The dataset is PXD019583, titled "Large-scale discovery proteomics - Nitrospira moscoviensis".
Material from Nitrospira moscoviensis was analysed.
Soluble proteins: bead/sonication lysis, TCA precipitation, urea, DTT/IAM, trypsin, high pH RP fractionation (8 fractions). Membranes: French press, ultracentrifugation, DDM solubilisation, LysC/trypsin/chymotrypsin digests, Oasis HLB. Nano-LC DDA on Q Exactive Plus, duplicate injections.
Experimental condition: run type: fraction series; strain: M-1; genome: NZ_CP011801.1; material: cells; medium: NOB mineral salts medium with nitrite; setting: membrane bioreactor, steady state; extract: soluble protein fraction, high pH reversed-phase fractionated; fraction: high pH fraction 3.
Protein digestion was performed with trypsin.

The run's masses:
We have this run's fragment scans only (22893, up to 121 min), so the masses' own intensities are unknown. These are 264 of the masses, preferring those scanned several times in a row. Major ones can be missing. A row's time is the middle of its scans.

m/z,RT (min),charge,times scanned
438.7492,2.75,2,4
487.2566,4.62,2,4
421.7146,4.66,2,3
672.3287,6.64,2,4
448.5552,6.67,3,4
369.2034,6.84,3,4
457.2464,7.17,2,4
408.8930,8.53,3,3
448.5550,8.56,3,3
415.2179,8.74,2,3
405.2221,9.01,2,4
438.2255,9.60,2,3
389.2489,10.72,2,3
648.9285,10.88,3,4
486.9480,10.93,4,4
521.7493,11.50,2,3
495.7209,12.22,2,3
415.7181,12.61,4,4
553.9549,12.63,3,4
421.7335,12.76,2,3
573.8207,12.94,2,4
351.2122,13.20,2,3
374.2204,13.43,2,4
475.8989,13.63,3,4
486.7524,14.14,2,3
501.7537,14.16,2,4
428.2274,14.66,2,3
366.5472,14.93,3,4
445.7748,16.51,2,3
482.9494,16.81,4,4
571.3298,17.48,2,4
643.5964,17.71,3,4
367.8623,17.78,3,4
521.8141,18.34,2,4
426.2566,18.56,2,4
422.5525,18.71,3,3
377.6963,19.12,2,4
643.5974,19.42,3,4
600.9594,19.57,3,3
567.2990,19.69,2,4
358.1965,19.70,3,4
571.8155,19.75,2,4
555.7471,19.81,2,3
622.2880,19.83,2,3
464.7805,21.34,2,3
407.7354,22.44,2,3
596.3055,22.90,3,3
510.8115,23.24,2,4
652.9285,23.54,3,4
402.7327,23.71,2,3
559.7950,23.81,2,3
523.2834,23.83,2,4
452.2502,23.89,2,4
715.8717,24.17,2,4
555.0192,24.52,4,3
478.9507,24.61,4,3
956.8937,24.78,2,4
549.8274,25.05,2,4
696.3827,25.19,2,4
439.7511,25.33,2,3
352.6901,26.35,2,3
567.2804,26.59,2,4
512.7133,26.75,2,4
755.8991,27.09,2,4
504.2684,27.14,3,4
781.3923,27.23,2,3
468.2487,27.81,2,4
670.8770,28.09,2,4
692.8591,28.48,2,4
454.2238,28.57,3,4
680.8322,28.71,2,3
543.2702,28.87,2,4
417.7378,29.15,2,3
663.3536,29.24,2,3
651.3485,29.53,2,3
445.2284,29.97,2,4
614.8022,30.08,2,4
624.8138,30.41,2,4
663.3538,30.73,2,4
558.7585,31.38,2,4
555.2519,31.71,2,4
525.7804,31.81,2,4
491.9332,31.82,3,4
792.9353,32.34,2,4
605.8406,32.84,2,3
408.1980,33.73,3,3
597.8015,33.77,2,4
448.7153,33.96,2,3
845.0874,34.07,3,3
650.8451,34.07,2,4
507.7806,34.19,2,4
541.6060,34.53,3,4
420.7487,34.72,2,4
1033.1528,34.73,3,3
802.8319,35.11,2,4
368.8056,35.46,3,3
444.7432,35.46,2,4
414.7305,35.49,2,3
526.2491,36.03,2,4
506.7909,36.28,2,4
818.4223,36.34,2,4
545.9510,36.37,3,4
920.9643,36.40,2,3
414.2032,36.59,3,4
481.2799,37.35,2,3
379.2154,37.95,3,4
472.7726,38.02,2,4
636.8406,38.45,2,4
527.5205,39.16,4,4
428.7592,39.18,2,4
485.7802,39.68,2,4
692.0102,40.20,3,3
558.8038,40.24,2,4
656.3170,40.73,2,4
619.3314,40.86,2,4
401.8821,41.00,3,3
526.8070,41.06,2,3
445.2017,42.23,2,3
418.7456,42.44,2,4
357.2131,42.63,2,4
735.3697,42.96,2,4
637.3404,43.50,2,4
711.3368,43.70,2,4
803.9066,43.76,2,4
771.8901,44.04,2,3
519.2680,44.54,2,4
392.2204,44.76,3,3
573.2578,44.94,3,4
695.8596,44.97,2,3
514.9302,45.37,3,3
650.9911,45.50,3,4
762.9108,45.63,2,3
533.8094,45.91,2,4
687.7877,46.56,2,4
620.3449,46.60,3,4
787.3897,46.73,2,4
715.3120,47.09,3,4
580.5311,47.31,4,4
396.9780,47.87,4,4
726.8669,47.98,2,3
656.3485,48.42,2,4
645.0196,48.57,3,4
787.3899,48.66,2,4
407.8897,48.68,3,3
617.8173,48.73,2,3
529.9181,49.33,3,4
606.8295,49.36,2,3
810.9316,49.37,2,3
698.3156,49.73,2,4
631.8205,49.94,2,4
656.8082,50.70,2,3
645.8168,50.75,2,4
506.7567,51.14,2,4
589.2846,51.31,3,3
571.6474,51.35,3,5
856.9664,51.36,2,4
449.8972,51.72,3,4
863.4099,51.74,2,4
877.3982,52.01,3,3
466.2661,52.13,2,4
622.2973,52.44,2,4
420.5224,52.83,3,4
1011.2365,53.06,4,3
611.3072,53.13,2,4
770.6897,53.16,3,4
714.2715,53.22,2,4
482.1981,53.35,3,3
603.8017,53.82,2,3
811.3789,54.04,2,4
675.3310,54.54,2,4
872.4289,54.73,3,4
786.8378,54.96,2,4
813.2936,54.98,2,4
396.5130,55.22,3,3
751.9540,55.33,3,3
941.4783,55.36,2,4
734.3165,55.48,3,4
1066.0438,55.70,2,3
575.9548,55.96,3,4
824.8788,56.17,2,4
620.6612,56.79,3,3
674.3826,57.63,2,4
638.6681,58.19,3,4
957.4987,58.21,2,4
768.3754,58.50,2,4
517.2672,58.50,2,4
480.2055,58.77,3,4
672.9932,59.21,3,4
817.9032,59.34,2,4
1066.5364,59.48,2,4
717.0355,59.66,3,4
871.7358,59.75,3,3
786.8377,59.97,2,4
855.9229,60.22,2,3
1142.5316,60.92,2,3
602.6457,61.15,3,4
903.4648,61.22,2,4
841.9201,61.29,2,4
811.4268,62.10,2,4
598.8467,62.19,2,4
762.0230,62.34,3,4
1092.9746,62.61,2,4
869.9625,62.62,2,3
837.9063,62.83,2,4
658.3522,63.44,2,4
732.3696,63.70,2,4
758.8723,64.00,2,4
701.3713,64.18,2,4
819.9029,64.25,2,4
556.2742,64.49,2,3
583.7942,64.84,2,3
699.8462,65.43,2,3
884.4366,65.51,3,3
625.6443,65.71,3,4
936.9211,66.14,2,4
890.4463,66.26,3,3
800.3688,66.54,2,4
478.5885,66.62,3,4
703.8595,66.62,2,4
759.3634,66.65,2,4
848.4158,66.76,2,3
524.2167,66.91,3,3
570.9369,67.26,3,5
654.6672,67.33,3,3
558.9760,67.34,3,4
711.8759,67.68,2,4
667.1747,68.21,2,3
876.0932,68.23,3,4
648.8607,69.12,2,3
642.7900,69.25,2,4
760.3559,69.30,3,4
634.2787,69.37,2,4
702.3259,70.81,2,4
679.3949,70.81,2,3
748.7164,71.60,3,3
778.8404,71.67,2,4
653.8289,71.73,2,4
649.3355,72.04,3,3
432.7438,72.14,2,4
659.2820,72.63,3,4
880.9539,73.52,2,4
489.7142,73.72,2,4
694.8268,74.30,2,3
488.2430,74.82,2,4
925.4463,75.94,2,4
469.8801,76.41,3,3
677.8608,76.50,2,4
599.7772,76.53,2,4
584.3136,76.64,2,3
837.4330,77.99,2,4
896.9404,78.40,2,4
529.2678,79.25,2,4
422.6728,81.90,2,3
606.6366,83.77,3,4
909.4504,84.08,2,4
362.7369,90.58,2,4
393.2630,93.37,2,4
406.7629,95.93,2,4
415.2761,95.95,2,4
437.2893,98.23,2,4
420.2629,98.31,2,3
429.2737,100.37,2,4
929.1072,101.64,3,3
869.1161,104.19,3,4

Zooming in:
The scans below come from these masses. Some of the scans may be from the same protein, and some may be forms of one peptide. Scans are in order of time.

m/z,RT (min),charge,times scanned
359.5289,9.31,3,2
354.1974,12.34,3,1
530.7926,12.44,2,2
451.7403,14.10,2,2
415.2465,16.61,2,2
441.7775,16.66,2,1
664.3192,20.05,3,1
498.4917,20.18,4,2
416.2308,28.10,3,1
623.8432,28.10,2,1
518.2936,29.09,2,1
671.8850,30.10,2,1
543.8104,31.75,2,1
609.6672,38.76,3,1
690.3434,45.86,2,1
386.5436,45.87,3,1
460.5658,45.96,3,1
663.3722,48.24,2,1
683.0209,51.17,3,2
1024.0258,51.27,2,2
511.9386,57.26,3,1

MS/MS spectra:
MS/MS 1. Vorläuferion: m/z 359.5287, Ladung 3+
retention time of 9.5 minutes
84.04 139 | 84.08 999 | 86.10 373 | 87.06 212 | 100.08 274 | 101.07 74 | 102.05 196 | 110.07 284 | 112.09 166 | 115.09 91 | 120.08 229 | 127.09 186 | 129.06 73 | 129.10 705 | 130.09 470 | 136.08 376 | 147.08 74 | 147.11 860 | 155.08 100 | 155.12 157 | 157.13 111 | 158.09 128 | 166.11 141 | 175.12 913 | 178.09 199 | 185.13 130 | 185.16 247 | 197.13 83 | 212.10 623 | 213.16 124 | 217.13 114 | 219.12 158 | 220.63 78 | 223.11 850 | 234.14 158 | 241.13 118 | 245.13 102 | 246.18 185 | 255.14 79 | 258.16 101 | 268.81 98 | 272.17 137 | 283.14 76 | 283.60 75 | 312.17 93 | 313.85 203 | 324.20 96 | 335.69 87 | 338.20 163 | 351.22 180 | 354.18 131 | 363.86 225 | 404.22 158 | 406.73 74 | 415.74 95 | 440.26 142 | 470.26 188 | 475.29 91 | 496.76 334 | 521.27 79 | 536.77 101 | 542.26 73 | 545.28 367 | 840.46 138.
Rank 1: M(+15.99)VETRPLSK 99%
Protein: Small ribosomal subunit protein uS17 (rpsQ, A0A0K2G9L5)
Annotated peaks: {"immonium K-NH3": 84.08, "y1": 147.11, "y1-H2O": 129.10, "y1-NH3": 130.09, "immonium L/I": 86.10, "immonium E": 102.05, "y6^2": 351.22, "immonium R-NH3": 112.09, "p-CH4SO^3": 338.20, "y2": 234.14, "a2": 219.12, "immonium E-H2O": 84.04, "y7^2": 415.74, "y7-H2O^2": 406.73}

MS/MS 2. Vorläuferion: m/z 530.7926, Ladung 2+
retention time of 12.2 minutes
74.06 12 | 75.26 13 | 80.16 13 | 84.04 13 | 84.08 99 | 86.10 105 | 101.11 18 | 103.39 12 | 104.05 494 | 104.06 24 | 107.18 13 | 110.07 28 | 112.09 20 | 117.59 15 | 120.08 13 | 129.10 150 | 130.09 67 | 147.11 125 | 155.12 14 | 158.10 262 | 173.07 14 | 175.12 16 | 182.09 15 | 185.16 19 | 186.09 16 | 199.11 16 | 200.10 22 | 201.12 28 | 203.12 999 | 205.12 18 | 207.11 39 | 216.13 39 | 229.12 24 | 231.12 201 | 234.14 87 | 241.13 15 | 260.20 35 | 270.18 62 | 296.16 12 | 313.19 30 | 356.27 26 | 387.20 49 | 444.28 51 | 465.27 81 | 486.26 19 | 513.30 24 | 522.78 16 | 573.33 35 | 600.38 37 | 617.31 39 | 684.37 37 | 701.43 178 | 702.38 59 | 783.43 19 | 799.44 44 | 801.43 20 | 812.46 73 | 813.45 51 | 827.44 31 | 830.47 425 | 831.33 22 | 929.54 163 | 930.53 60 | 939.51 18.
Rank 1: MVETRPLSK 99%
Protein: Small ribosomal subunit protein uS17 (rpsQ, A0A0K2G9L5)
Annotated peaks: {"a2": 203.12, "immonium M": 104.05, "y7": 830.47, "b2": 231.12, "y6": 701.43, "y8": 929.54, "y1-H2O": 129.10, "y1": 147.11, "immonium L/I": 86.10, "immonium K-NH3": 84.08, "y2": 234.14, "y8^2": 465.27, "y7-H2O": 812.46, "y1-NH3": 130.09, "y4": 444.28, "y7-NH3": 813.45, "int(ETR)": 387.20, "a7": 799.44, "b5": 617.31, "y2-H2O": 216.13, "y5": 600.38, "b7": 827.44, "int(LS)": 201.12, "int(VE)": 229.12, "immonium R-NH3": 112.09, "int(VETR)": 486.26, "immonium K": 101.11, "immonium E-H2O": 84.04, "immonium T": 74.06}

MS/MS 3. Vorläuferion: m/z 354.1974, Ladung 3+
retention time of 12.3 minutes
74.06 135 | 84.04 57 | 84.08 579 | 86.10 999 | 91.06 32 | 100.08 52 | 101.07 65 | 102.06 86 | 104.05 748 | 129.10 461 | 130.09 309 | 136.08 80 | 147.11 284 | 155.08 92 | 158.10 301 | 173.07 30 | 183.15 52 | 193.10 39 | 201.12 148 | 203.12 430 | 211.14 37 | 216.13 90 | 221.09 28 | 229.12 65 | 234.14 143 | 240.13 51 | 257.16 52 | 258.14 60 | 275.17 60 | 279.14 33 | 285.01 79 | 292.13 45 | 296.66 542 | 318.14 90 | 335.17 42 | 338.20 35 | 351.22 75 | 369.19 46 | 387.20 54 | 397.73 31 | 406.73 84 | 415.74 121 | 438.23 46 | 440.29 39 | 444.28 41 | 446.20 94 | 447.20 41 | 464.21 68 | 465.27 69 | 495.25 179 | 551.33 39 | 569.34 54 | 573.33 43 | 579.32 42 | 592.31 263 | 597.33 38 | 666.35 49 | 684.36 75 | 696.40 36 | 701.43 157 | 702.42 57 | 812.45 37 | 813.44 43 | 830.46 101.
Same neutral mass as scan 2, at another charge and at about the same time. The peaks in common include scan 2's y1, y2, y4, y6, y7 and y8^2.
Rank 1: MVETRPLSK 99%
Protein: Small ribosomal subunit protein uS17 (rpsQ, A0A0K2G9L5)
Annotated peaks: {"immonium L/I": 86.10, "immonium M": 104.05, "immonium K-NH3": 84.08, "y1-H2O": 129.10, "a2": 203.12, "y1-NH3": 130.09, "y1": 147.11, "y6": 701.43, "int(LS)": 201.12, "y2": 234.14, "y1^2": 74.06, "y7^2": 415.74, "y7": 830.46, "y2-H2O": 216.13, "immonium E": 102.06, "y7-H2O^2": 406.73, "y6^2": 351.22, "y8^2": 465.27, "int(VE)": 229.12, "immonium E-H2O": 84.04, "int(ETR)": 387.20, "int(PL-CO)": 183.15, "int(ETR-H2O)": 369.19, "y7-NH3": 813.44, "y4": 444.28, "int(PL)": 211.14, "y7-H2O": 812.45}

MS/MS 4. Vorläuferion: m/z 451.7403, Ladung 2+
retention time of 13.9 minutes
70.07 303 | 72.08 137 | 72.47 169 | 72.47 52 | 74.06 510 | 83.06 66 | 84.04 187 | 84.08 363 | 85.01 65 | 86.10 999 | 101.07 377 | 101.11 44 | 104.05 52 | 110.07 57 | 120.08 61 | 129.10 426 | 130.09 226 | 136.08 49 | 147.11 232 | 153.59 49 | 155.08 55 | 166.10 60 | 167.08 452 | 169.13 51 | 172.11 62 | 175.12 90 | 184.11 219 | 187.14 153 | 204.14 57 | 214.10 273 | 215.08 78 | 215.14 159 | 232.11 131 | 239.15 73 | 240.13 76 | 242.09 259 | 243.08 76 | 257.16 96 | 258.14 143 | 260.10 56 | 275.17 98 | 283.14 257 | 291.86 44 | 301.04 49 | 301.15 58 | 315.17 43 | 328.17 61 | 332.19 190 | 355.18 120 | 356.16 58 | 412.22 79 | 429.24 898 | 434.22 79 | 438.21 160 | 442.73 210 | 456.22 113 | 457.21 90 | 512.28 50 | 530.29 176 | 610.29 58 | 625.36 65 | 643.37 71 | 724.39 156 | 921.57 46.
Rank 1: QMLTPGQK 99%
Protein: Uncharacterized protein (NITMOv2_2395, A0A0K2GCX7)
Annotated peaks: {"immonium L/I": 86.10, "y4": 429.24, "immonium T": 74.06, "y1-H2O": 129.10, "a1": 101.07, "immonium K-NH3": 84.08, "immonium P": 70.07, "b2-H2O": 242.09, "int(PGQ)": 283.14, "y1": 147.11, "y1-NH3": 130.09, "p-H2O^2": 442.73, "y3": 332.19, "immonium Q-NH3": 84.04, "y5": 530.29, "int(LT)": 215.14, "int(LT-CO)": 187.14, "y2-NH3": 258.14, "a2": 232.11, "b3-H2O": 355.18, "b4-H2O": 456.22, "y2": 275.17, "y2-H2O": 257.16, "b4-NH3": 457.21, "y4-NH3": 412.22, "b2-NH3": 243.08, "y6": 643.37, "y6-H2O": 625.36, "b3-NH3": 356.16, "b6-H2O": 610.29, "b2": 260.10, "int(PG)": 155.08, "immonium M": 104.05, "y5-H2O": 512.28, "immonium K": 101.11, "y3-NH3": 315.17}

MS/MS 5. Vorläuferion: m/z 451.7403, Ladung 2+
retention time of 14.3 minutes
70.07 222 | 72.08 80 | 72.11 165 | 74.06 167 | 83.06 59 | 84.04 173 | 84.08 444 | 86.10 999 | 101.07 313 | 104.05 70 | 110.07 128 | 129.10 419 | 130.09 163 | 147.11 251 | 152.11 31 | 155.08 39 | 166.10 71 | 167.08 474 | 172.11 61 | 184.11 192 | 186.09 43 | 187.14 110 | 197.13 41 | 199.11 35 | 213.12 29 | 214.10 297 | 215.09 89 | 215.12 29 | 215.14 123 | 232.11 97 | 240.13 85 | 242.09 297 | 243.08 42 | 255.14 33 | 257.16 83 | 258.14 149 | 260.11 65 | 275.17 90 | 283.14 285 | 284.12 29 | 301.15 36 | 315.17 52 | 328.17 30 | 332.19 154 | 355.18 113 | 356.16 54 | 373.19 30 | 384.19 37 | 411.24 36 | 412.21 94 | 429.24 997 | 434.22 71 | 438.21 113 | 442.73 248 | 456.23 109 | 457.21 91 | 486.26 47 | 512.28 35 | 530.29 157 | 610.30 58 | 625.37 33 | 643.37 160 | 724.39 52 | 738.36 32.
Same precursor as scan 4 and at about the same time. Shared peaks include scan 4's b2, y1, y2, y3, y4, y5 and y6.
Rank 1: QMLTPGQK 99%
Protein: Uncharacterized protein (NITMOv2_2395, A0A0K2GCX7)
Annotated peaks: {"immonium L/I": 86.10, "y4": 429.24, "immonium K-NH3": 84.08, "y1-H2O": 129.10, "a1": 101.07, "b2-H2O": 242.09, "int(PGQ)": 283.14, "y1": 147.11, "p-H2O^2": 442.73, "immonium P": 70.07, "immonium Q-NH3": 84.04, "immonium T": 74.06, "y1-NH3": 130.09, "y6": 643.37, "y5": 530.29, "y3": 332.19, "y2-NH3": 258.14, "b3-H2O": 355.18, "b4-H2O": 456.23, "a2": 232.11, "b4-NH3": 457.21, "y2": 275.17, "y2-H2O": 257.16, "immonium M": 104.05, "b2": 260.11, "b6-H2O": 610.30, "b3-NH3": 356.16, "y3-NH3": 315.17, "int(GQ)": 186.09, "b2-NH3": 243.08, "int(PG)": 155.08, "int(TPGQ)": 384.19, "int(TP)": 199.11, "y5-H2O": 512.28, "y6-H2O": 625.37, "b7-H2O": 738.36, "b3": 373.19}

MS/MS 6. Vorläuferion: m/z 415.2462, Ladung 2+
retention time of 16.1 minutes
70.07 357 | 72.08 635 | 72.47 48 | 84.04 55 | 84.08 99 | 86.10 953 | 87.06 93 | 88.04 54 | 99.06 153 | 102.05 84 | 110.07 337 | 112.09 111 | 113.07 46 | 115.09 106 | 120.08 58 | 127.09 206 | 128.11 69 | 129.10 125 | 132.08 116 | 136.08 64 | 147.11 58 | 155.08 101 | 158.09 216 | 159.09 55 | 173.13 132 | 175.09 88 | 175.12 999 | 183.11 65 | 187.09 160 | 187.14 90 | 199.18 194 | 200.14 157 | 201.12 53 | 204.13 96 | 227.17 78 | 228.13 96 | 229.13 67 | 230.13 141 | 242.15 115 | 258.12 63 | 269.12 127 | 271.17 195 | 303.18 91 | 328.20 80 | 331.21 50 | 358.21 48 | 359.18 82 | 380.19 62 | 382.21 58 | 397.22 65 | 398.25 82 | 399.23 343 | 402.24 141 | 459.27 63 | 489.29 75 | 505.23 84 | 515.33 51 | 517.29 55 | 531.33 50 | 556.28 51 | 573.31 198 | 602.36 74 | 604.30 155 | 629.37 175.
Rank 1: VTNIVGAR 99%
Protein: Uncharacterized protein (NITMOv2_0040, A0A0K2G6L0)
Annotated peaks: {"y1": 175.12, "immonium L/I": 86.10, "immonium V": 72.08, "y1-NH3": 158.09, "y6": 629.37, "y4": 402.24, "a2": 173.13, "immonium R-NH3": 112.09, "int(VGA)": 228.13, "immonium N": 87.06, "y3": 303.18, "y2-NH3": 229.13, "b2-H2O": 183.11, "b2": 201.12, "y5": 515.33}

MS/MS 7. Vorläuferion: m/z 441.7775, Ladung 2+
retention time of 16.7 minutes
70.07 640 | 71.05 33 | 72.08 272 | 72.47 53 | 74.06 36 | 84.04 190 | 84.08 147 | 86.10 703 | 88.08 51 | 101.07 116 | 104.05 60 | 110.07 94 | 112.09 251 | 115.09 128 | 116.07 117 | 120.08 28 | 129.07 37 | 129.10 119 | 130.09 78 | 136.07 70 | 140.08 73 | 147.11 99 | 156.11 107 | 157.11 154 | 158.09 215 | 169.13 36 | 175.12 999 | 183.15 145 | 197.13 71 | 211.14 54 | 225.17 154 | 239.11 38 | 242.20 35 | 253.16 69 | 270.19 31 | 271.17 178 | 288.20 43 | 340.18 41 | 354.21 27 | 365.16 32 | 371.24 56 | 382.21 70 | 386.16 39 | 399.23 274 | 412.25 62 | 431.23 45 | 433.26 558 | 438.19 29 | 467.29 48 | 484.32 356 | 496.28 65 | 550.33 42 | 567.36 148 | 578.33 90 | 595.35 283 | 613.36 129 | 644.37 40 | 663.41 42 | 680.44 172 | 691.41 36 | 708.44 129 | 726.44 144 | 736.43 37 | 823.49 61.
Rank 1: RIEPVLR 99%
Protein: DUF5667 domain-containing protein (NITMOv2_1023, A0A0K2G948)
Annotated peaks: {"y1": 175.12, "immonium L/I": 86.10, "immonium P": 70.07, "p-NH3^2": 433.26, "y4": 484.32, "b5": 595.35, "b3": 399.23, "immonium V": 72.08, "immonium R-NH3": 112.09, "y1-NH3": 158.09, "immonium E-H2O": 84.04, "y2-NH3": 271.17, "a6": 680.44, "y1-H2O": 157.11, "a5": 567.36, "y6": 726.44, "b6": 708.44, "y5": 613.36, "b5-NH3": 578.33, "int(PV)": 197.13, "b3-NH3": 382.21, "b2-NH3": 253.16, "b4": 496.28, "a3": 371.24, "y4-NH3": 467.29, "y2": 288.20, "int(IEP)": 340.18, "b6-NH3": 691.41, "int(PV-CO)": 169.13, "a2": 242.20, "b2": 270.19}

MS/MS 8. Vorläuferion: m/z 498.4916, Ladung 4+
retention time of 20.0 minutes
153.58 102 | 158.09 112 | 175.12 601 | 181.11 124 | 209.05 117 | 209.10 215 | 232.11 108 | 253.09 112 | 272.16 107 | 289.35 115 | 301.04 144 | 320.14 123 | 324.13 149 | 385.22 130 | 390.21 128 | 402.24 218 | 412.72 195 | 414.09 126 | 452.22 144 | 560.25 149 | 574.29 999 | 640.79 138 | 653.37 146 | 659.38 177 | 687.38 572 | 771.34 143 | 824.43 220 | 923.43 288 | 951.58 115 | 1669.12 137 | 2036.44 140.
Rank 1: LKAHDEQNAC(+57.02)HIGDQVR 90%
Protein: Small ribosomal subunit protein uS17 (rpsQ, A0A0K2G9L5)
Annotated peaks: {"y5": 574.29, "y1": 175.12, "y6": 687.38, "y7": 824.43, "y3": 402.24, "int(AH)": 209.10, "y7^2": 412.72, "y14^3": 560.25, "int(AHD)": 324.13, "int(KAHD)": 452.22, "y13^2": 771.34, "y11-NH3^2": 640.79, "y3-NH3": 385.22, "int(AH-CO)": 181.11, "int(HD)": 253.09, "y1-NH3": 158.09}

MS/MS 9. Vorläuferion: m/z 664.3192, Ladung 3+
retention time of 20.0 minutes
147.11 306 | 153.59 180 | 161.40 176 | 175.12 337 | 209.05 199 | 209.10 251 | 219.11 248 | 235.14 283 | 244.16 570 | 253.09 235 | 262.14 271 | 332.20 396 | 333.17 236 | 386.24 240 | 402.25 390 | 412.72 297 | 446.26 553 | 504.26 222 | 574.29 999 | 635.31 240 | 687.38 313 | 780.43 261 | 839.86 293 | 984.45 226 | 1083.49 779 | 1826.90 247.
The same neutral mass as scan 8, at another charge and at about the same time. The peaks in common include scan 8's y1, y3, y5, y6 and y7^2.
Rank 1: LKAHDEQNAC(+57.02)HIGDQVR 90%
Protein: Small ribosomal subunit protein uS17 (rpsQ, A0A0K2G9L5)
Annotated peaks: {"y5": 574.29, "y3": 402.25, "y1": 175.12, "y6": 687.38, "y7^2": 412.72, "y14^2": 839.86, "y8": 984.45, "b9^2": 504.26}

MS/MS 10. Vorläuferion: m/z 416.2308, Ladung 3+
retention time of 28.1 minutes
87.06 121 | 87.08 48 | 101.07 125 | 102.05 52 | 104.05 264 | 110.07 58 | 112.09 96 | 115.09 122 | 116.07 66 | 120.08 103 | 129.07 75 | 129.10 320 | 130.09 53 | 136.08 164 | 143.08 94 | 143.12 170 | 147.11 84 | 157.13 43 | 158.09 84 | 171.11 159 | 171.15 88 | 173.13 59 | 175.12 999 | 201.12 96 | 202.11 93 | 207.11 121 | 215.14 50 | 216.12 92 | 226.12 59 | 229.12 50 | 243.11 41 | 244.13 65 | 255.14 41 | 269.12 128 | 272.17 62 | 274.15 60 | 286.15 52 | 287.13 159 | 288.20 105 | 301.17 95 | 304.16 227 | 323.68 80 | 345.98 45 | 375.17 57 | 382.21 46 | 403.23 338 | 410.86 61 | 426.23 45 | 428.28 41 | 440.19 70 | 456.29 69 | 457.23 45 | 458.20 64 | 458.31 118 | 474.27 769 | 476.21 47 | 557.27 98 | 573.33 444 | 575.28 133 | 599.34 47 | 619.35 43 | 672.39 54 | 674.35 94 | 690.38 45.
Rank 1: MDKTVVVAVER 99%
Protein: Small ribosomal subunit protein uS17 (rpsQ, A0A0K2G9L5)
Annotated peaks: {"y1": 175.12, "y4": 474.27, "y5": 573.33, "y3": 403.23, "immonium M": 104.05, "y2": 304.16, "int(VA-CO)": 143.12, "y2-NH3": 287.13, "int(VA)": 171.11, "b5": 575.28, "b5-H2O": 557.27, "immonium R-NH3": 112.09, "int(TV)": 201.12, "b6": 674.35, "y1-NH3": 158.09, "int(DK)": 244.13, "b4-H2O": 458.20, "int(TV-CO)": 173.13, "b3": 375.17, "y6": 672.39, "y2-H2O": 286.15, "immonium E": 102.05, "int(VE)": 229.12, "b4": 476.21, "y4-NH3": 457.23, "int(KTVV)": 428.28}

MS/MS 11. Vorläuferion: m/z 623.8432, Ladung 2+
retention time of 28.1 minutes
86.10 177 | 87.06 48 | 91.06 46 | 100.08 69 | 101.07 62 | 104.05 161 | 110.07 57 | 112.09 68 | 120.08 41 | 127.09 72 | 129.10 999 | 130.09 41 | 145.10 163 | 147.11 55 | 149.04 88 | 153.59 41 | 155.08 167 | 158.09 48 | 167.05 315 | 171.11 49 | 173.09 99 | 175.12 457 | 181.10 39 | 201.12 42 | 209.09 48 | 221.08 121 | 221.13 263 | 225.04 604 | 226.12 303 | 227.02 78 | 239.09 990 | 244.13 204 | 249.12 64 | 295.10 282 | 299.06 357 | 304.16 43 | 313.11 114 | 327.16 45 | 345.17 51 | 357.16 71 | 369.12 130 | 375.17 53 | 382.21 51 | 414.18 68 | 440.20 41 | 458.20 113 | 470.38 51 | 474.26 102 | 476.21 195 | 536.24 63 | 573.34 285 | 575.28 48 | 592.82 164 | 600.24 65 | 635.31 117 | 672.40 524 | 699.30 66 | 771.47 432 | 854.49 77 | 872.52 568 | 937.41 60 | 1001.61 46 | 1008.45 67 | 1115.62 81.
The same neutral mass as scan 10, at another charge and at about the same time. The peaks in common include scan 10's b3, b4, b5, y1, y2, y4, y5 and y6.
Rank 1: MDKTVVVAVER 99%
Protein: Small ribosomal subunit protein uS17 (rpsQ, A0A0K2G9L5)
Annotated peaks: {"y8": 872.52, "y6": 672.40, "y1": 175.12, "y7": 771.47, "y5": 573.34, "b4": 476.21, "immonium M": 104.05, "b4-H2O": 458.20, "y4": 474.26, "y10": 1115.62, "y8-H2O": 854.49, "b3-H2O": 357.16, "immonium R-NH3": 112.09, "b3": 375.17, "int(DKT)": 345.17, "y1-NH3": 158.09, "b5": 575.28, "int(DKT-H2O)": 327.16, "y2": 304.16}

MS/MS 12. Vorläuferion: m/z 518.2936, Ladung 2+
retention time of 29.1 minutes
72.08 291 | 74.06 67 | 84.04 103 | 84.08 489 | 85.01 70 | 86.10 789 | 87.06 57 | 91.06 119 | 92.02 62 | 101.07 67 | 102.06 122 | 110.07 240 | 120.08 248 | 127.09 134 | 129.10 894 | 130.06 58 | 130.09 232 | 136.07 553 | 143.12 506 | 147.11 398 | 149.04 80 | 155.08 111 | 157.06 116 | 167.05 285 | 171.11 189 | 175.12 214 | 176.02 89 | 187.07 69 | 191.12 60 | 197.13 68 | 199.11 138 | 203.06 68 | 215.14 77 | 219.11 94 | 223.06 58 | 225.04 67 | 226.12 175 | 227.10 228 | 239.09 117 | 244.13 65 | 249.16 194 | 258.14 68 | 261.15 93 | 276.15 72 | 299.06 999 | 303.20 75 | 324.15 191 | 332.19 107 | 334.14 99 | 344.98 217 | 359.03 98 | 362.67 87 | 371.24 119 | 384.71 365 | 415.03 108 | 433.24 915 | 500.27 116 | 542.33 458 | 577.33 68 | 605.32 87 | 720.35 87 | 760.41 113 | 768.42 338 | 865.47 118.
Rank 1: GIPPEPLANK 99%
Protein: DUF5667 domain-containing protein (NITMOv2_1023, A0A0K2G948)
Annotated peaks: {"y8^2": 433.24, "y1-H2O": 129.10, "immonium L/I": 86.10, "a2": 143.12, "immonium K-NH3": 84.08, "y5": 542.33, "y1": 147.11, "y7^2": 384.71, "y7": 768.42, "y1-NH3": 130.09, "int(PPE)": 324.15, "b2": 171.11, "immonium E": 102.06, "y8": 865.47, "y3": 332.19, "immonium E-H2O": 84.04, "y2": 261.15, "int(PPEPLA)": 605.32, "y2-NH3": 244.13, "immonium N": 87.06}

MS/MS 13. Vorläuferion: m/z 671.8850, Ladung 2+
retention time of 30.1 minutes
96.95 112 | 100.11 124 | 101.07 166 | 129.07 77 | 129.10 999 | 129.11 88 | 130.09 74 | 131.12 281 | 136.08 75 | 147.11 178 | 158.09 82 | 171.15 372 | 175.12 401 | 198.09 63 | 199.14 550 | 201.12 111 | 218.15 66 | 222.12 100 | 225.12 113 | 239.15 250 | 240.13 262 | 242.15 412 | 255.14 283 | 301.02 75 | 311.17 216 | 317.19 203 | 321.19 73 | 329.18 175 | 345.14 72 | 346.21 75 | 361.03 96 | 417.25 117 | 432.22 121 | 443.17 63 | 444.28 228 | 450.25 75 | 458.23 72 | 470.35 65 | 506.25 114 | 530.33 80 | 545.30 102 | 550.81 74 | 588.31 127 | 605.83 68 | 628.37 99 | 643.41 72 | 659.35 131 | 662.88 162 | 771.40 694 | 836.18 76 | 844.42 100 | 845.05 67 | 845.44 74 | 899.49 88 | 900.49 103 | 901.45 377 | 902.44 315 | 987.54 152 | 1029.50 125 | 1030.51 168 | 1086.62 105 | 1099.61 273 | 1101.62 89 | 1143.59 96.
Rank 1: QKVTQDLLAAGAK 99%
Protein: DUF5667 domain-containing protein (NITMOv2_1023, A0A0K2G948)
Annotated peaks: {"y1-H2O": 129.10, "b2-NH3": 240.13, "b2-H2O": 239.15, "y1": 147.11, "y4-NH3": 329.18, "a1": 101.07, "p-H2O^2": 662.88, "y10": 987.54, "y5": 417.25, "y2-NH3": 201.12, "y11": 1086.62, "y6": 530.33, "y4": 346.21, "y1-NH3": 130.09, "y7": 643.41, "y2": 218.15}

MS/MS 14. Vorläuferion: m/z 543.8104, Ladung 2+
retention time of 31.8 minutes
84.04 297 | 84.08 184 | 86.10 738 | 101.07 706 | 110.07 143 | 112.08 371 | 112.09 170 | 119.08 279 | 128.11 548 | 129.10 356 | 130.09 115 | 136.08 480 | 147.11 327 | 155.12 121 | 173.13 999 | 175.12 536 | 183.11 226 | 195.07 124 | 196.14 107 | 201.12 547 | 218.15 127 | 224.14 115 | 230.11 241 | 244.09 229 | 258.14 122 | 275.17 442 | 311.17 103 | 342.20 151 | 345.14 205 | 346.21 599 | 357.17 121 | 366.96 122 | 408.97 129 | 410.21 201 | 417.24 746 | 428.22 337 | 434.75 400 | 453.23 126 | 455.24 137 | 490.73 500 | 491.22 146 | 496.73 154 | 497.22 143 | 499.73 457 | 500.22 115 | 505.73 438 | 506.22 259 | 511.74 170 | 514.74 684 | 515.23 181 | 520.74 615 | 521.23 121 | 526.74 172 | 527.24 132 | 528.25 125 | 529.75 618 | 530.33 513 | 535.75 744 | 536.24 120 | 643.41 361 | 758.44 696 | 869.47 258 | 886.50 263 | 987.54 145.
Compared with scan 13, this peptide measures about 256.15 Da lighter. Recurring here: scan 13's y1, y2, y4, y5, y6, y7 and y10.
Rank 1: VTQDLLAAGAK 99%
Protein: DUF5667 domain-containing protein (NITMOv2_1023, A0A0K2G948)
Annotated peaks: {"a2": 173.13, "y5": 417.24, "immonium L/I": 86.10, "immonium Q": 101.07, "y8": 758.44, "y4": 346.21, "b2": 201.12, "y6": 530.33, "y3": 275.17, "y9-H2O^2": 434.75, "y7": 643.41, "y1-H2O": 129.10, "y1": 147.11, "immonium Q-NH3": 84.04, "y9": 886.50, "b9": 869.47, "b2-H2O": 183.11, "int(TQD)": 345.14, "immonium K-NH3": 84.08, "int(DLL)": 342.20, "y10": 987.54, "y2": 218.15, "y3-NH3": 258.14, "int(QDL)": 357.17, "y1-NH3": 130.09, "b3-H2O": 311.17}

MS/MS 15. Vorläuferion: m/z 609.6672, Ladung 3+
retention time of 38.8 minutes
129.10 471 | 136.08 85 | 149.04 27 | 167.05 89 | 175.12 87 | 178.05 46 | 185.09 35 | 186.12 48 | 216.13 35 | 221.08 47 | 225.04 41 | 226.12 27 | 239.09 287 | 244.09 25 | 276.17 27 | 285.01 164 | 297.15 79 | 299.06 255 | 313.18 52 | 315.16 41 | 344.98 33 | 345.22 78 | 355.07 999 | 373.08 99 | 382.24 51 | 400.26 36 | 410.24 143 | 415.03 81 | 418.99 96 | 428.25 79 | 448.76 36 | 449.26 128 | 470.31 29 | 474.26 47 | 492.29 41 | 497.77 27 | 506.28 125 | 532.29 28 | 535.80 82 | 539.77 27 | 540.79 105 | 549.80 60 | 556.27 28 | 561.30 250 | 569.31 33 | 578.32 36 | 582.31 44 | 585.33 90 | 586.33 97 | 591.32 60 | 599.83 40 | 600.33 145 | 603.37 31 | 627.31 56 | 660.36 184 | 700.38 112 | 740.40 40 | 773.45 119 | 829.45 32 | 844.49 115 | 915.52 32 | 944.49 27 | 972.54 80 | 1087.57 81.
Rank 1: EGKIPSKDGAALVSEGIR 99%
Protein: DUF5667 domain-containing protein (NITMOv2_1023, A0A0K2G948)
Annotated peaks: {"y5": 561.30, "y6": 660.36, "b4-H2O": 410.24, "y9-H2O^2": 449.26, "y7": 773.45, "y8": 844.49, "y14^2": 700.38, "y1": 175.12, "y11": 1087.57, "y10": 972.54, "b3-H2O": 297.15, "y3": 345.22, "int(PSK)": 313.18, "y4": 474.26, "b3": 315.16, "y9": 915.52, "int(PSKDGA)": 556.27, "int(DGA)": 244.09}

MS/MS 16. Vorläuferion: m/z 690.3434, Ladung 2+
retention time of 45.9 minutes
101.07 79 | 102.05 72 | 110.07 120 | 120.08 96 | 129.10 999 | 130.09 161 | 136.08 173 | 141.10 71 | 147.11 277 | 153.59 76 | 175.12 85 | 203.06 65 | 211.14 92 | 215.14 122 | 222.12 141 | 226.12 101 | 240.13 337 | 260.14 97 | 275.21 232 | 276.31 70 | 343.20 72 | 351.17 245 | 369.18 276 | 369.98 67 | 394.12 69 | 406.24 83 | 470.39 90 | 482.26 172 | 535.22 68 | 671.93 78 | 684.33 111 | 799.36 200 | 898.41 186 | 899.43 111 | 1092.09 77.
Rank 1: (-17.03)-QKELVDDYMKK 99%
Protein: Putative Periplasmic chaperone Skp (NITMOv2_1689, A0A0K2GB62)
Annotated peaks: {"y1-H2O": 129.10, "b2": 240.13, "y1": 147.11, "b3": 369.18, "b3-H2O": 351.17, "y2": 275.21, "y6": 799.36, "immonium Y": 136.08, "b4": 482.26, "y1-NH3": 130.09, "b2-H2O": 222.12, "y5": 684.33, "int(MK)": 260.14, "y3": 406.24, "immonium Q": 101.07, "immonium E": 102.05, "int(DDY)": 394.12}

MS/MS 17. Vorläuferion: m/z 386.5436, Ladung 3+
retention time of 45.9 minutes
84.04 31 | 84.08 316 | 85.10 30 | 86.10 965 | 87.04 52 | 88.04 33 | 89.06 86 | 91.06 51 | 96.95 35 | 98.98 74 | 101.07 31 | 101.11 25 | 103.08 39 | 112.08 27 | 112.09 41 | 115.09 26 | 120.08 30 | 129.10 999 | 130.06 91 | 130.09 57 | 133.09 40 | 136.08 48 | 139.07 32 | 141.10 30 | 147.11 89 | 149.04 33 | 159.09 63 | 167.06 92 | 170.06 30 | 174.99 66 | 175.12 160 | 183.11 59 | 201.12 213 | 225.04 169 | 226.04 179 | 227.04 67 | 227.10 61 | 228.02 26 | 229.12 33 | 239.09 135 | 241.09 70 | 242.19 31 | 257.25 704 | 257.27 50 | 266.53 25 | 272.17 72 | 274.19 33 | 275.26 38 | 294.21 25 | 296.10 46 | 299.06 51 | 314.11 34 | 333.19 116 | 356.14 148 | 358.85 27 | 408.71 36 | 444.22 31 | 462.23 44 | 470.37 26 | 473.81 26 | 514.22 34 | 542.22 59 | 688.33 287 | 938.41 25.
Rank 1: LDLKPEEWK 99%
Protein: Uncharacterized protein (NITMOv2_0040, A0A0K2G6L0)
Annotated peaks: {"y1-H2O": 129.10, "immonium L/I": 86.10, "immonium K-NH3": 84.08, "y5": 688.33, "a2": 201.12, "int(PEE)": 356.14, "y2": 333.19, "y1": 147.11, "immonium W": 159.09, "int(PEEW)": 542.22, "y1-NH3": 130.09, "y3": 462.23, "y6^2": 408.71, "immonium D": 88.04, "b2": 229.12, "immonium E-H2O": 84.04, "y3-H2O": 444.22, "immonium K": 101.11}

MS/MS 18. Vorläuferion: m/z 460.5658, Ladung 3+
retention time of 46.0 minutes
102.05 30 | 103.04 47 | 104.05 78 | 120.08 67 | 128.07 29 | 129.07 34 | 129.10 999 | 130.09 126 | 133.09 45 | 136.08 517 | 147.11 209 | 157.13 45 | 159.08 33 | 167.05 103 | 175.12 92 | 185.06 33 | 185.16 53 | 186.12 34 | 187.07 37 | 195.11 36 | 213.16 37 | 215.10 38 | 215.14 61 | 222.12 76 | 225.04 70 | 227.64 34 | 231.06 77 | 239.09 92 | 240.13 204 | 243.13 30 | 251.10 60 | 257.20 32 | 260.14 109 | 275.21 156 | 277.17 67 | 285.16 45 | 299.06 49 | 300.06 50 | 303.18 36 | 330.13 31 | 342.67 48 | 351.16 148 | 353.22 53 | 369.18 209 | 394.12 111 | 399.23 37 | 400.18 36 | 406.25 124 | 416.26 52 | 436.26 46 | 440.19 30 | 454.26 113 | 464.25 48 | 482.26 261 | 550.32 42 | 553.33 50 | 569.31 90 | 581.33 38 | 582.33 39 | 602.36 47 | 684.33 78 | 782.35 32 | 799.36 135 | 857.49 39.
The same neutral mass as scan 16, at another charge and at about the same time. Shared peaks include that scan's b2, b3, b4, y1, y2, y3, y5 and y6.
Rank 1: (-17.03)-QKELVDDYMKK 99%
Protein: Putative Periplasmic chaperone Skp (NITMOv2_1689, A0A0K2GB62)
Annotated peaks: {"y1-H2O": 129.10, "immonium Y": 136.08, "b4": 482.26, "b3": 369.18, "y1": 147.11, "b2": 240.13, "y2": 275.21, "b3-H2O": 351.16, "y6": 799.36, "y1-NH3": 130.09, "y3": 406.25, "a4": 454.26, "int(DDY)": 394.12, "int(MK)": 260.14, "y4": 569.31, "y5": 684.33, "immonium M": 104.05, "int(DD)": 231.06, "b2-H2O": 222.12, "int(EL-CO)": 215.14, "int(LV-CO)": 185.16, "a5": 553.33, "b4-H2O": 464.25, "y5^2": 342.67, "y4^2": 285.16, "b5": 581.33, "int(VD)": 215.10, "int(LV)": 213.16, "y6^2": 400.18, "y3-NH3^2": 195.11, "y2-H2O": 257.20, "y6-NH3": 782.35, "int(VDD)": 330.13, "immonium E": 102.05, "int(EL)": 243.13}

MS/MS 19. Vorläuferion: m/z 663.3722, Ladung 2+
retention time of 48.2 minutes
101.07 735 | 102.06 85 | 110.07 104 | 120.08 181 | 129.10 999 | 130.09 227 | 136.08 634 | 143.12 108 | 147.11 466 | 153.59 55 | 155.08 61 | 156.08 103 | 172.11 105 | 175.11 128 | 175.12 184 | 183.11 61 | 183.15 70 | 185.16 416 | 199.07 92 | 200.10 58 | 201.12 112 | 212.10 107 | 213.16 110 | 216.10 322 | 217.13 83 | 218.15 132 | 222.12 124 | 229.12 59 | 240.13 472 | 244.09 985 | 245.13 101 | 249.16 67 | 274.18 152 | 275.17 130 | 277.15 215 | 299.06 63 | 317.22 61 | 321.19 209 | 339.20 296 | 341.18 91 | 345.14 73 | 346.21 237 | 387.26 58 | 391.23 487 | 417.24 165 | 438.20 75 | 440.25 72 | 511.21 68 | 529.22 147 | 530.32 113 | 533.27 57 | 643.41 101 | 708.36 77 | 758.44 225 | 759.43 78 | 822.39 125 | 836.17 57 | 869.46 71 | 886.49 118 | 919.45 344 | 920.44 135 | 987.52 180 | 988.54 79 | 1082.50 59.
Compared with scan 13, this peptide measures about 17.03 Da lighter. Recurring here: that scan's y1, y2, y4, y5, y6 and y7.
Rank 1: (-17.03)-QKVTQDLLAAGAK 99%
Protein: DUF5667 domain-containing protein (NITMOv2_1023, A0A0K2G948)
Annotated peaks: {"y1-H2O": 129.10, "immonium Q": 101.07, "b2": 240.13, "y1": 147.11, "b3": 339.20, "y4": 346.21, "y1-NH3": 130.09, "y8": 758.44, "b3-H2O": 321.19, "y5": 417.24, "y2": 218.15, "y3": 275.17, "b2-H2O": 222.12, "y9": 886.49, "y6": 530.32, "y2-NH3": 201.12, "y7": 643.41, "int(TQD)": 345.14, "b4": 440.25, "y9-NH3": 869.46, "int(AAG)": 200.10}

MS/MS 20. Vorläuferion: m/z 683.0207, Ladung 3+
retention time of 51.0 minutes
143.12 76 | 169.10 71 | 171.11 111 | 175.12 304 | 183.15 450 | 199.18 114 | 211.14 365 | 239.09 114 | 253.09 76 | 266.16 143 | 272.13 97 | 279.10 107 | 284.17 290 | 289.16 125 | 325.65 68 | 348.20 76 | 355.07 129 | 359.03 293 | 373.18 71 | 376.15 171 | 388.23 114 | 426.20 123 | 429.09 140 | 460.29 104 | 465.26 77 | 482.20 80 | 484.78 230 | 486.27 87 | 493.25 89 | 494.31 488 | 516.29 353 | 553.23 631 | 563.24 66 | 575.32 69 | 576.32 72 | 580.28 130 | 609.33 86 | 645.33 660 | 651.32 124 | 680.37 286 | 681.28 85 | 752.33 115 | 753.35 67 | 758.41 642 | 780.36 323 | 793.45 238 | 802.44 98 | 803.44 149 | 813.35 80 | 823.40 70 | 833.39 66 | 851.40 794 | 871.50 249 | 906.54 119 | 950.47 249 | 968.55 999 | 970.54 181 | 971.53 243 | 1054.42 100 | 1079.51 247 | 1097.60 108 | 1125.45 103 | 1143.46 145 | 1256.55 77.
Rank 1: VAQGHSAEAVEPLIEQVNR 99%
Protein: DUF5667 domain-containing protein (NITMOv2_1023, A0A0K2G948)
Annotated peaks: {"y8": 968.55, "b9": 851.40, "y5": 645.33, "y6": 758.41, "int(PL-CO)": 183.15, "int(PL)": 211.14, "y4": 516.29, "b8": 780.36, "y1": 175.12, "y7": 871.50, "b10": 950.47, "b11": 1079.51, "y8^2": 484.78, "b6": 580.28, "y2": 289.16, "b7": 651.32, "b9^2": 426.20, "y3": 388.23, "b2": 171.11, "y2-NH3": 272.13, "b5": 493.25, "a5": 465.26, "a2": 143.12, "a9": 823.40, "b9-H2O": 833.39}
Likely also present: HDTQAPYDGSALIADPIHK (3+, m/z 683.67): b2 253.09, y2 284.17, b4 482.20, y4 494.31, b5 553.23, y5 609.33, y6 680.37, y7 793.45, b7 813.35, y8 906.54, b11 1143.46, b12 1256.55

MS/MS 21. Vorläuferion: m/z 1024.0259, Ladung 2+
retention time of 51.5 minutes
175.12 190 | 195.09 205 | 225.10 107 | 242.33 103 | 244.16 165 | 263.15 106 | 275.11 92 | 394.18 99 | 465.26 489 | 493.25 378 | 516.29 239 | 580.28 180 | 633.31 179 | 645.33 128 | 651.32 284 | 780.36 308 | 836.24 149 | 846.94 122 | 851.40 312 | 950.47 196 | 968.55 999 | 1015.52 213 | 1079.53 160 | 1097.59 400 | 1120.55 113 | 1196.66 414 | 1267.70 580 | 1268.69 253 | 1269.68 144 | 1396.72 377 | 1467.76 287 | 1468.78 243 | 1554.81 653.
Same neutral mass as scan 20, in a different charge state. The peaks in common include scan 20's b7, b8, b9, b10, y1, y4, y5 and y8.
Rank 1: VAQGHSAEAVEPLIEQVNR 99%
Protein: DUF5667 domain-containing protein (NITMOv2_1023, A0A0K2G948)
Annotated peaks: {"y8": 968.55, "y14": 1554.81, "y11": 1267.70, "a5": 465.26, "y10": 1196.66, "y9": 1097.59, "b5": 493.25, "y12": 1396.72, "b9": 851.40, "b8": 780.36, "y13": 1467.76, "b7": 651.32, "y4": 516.29, "p-NH3^2": 1015.52, "int(GH)": 195.09, "b10": 950.47, "y1": 175.12, "b6": 580.28, "b7-H2O": 633.31, "y5": 645.33, "int(HS)": 225.10, "int(AQGH)": 394.18}

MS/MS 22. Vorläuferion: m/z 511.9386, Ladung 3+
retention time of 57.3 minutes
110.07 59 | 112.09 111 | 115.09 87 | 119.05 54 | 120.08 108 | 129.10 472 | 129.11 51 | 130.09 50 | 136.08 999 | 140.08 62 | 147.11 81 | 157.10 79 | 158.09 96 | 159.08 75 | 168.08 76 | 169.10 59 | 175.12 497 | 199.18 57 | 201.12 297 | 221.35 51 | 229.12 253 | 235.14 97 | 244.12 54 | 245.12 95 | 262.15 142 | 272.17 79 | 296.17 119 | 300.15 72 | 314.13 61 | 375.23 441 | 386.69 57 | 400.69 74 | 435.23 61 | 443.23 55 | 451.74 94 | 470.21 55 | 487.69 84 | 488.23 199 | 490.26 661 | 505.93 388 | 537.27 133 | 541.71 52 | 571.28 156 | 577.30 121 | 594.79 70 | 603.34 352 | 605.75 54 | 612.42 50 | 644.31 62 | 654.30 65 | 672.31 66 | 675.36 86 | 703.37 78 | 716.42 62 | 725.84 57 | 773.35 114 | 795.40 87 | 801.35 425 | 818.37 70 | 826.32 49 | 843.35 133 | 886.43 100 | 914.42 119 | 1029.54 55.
Rank 1: QGYRPSELLDLSR 99%
Protein: DUF5667 domain-containing protein (NITMOv2_1023, A0A0K2G948)
Annotated peaks: {"immonium Y": 136.08, "y4": 490.26, "y1": 175.12, "y3": 375.23, "b7-NH3": 801.35, "p-H2O^3": 505.93, "y5": 603.34, "int(LS)": 201.12, "int(LD)": 229.12, "b4-NH3": 488.23, "b10-H2O^2": 571.28, "y2": 262.15, "b8-NH3": 914.42, "immonium R-NH3": 112.09, "a2": 158.09, "y2-NH3": 245.12, "y12^2": 703.37, "b2-H2O": 168.08, "b7-H2O^2": 400.69, "b7": 818.37, "b6-NH3": 672.31, "y6": 716.42, "int(PSE)": 314.13, "y9": 1029.54, "b4-H2O^2": 244.12}

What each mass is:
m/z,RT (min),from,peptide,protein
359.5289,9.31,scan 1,M(+15.99)VETRPLSK,rpsQ
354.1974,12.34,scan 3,MVETRPLSK,rpsQ
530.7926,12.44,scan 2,MVETRPLSK,rpsQ
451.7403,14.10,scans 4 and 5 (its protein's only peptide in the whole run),QMLTPGQK,Uncharacterized protein (A0A0K2GCX7) (rests on one peptide)
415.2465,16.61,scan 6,VTNIVGAR,Uncharacterized protein (A0A0K2G6L0)
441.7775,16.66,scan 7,RIEPVLR,DUF5667 domain-containing protein (A0A0K2G948)
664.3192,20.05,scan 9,LKAHDEQNAC(+57.02)HIGDQVR,rpsQ
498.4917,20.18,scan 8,LKAHDEQNAC(+57.02)HIGDQVR,rpsQ
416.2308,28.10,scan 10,MDKTVVVAVER,rpsQ
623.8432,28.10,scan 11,MDKTVVVAVER,rpsQ
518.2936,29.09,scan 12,GIPPEPLANK,DUF5667 domain-containing protein (A0A0K2G948)
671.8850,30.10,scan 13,QKVTQDLLAAGAK,DUF5667 domain-containing protein (A0A0K2G948)
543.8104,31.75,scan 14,VTQDLLAAGAK,DUF5667 domain-containing protein (A0A0K2G948)
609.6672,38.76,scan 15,EGKIPSKDGAALVSEGIR,DUF5667 domain-containing protein (A0A0K2G948)
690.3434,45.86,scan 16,(-17.03)-QKELVDDYMKK,Putative Periplasmic chaperone Skp (A0A0K2GB62)
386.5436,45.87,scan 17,LDLKPEEWK,Uncharacterized protein (A0A0K2G6L0)
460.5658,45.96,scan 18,(-17.03)-QKELVDDYMKK,Putative Periplasmic chaperone Skp (A0A0K2GB62)
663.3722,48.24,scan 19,(-17.03)-QKVTQDLLAAGAK,DUF5667 domain-containing protein (A0A0K2G948)
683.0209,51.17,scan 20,VAQGHSAEAVEPLIEQVNR,DUF5667 domain-containing protein (A0A0K2G948)
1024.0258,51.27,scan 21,VAQGHSAEAVEPLIEQVNR,DUF5667 domain-containing protein (A0A0K2G948)
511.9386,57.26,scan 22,QGYRPSELLDLSR,DUF5667 domain-containing protein (A0A0K2G948)

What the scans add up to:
- Scans 1, 2, 3, 8, 9, 10 and 11: 3 peptides of Small ribosomal subunit protein uS17 (rpsQ, A0A0K2G9L5). These scans cover residues 19-29 and 46-71 of its 87 residues.
- Scans 6 and 17: 2 peptides of Uncharacterized protein (NITMOv2_0040, A0A0K2G6L0). These scans cover residues 54-62 and 71-78 of its 94 residues.
- Scans 7, 12, 13, 14, 15, 19, 20, 21 and 22: 7 peptides of DUF5667 domain-containing protein (NITMOv2_1023, A0A0K2G948). These scans cover residues 42-60, 65-74, 87-93, 151-163 and 170-200 of its 298 residues.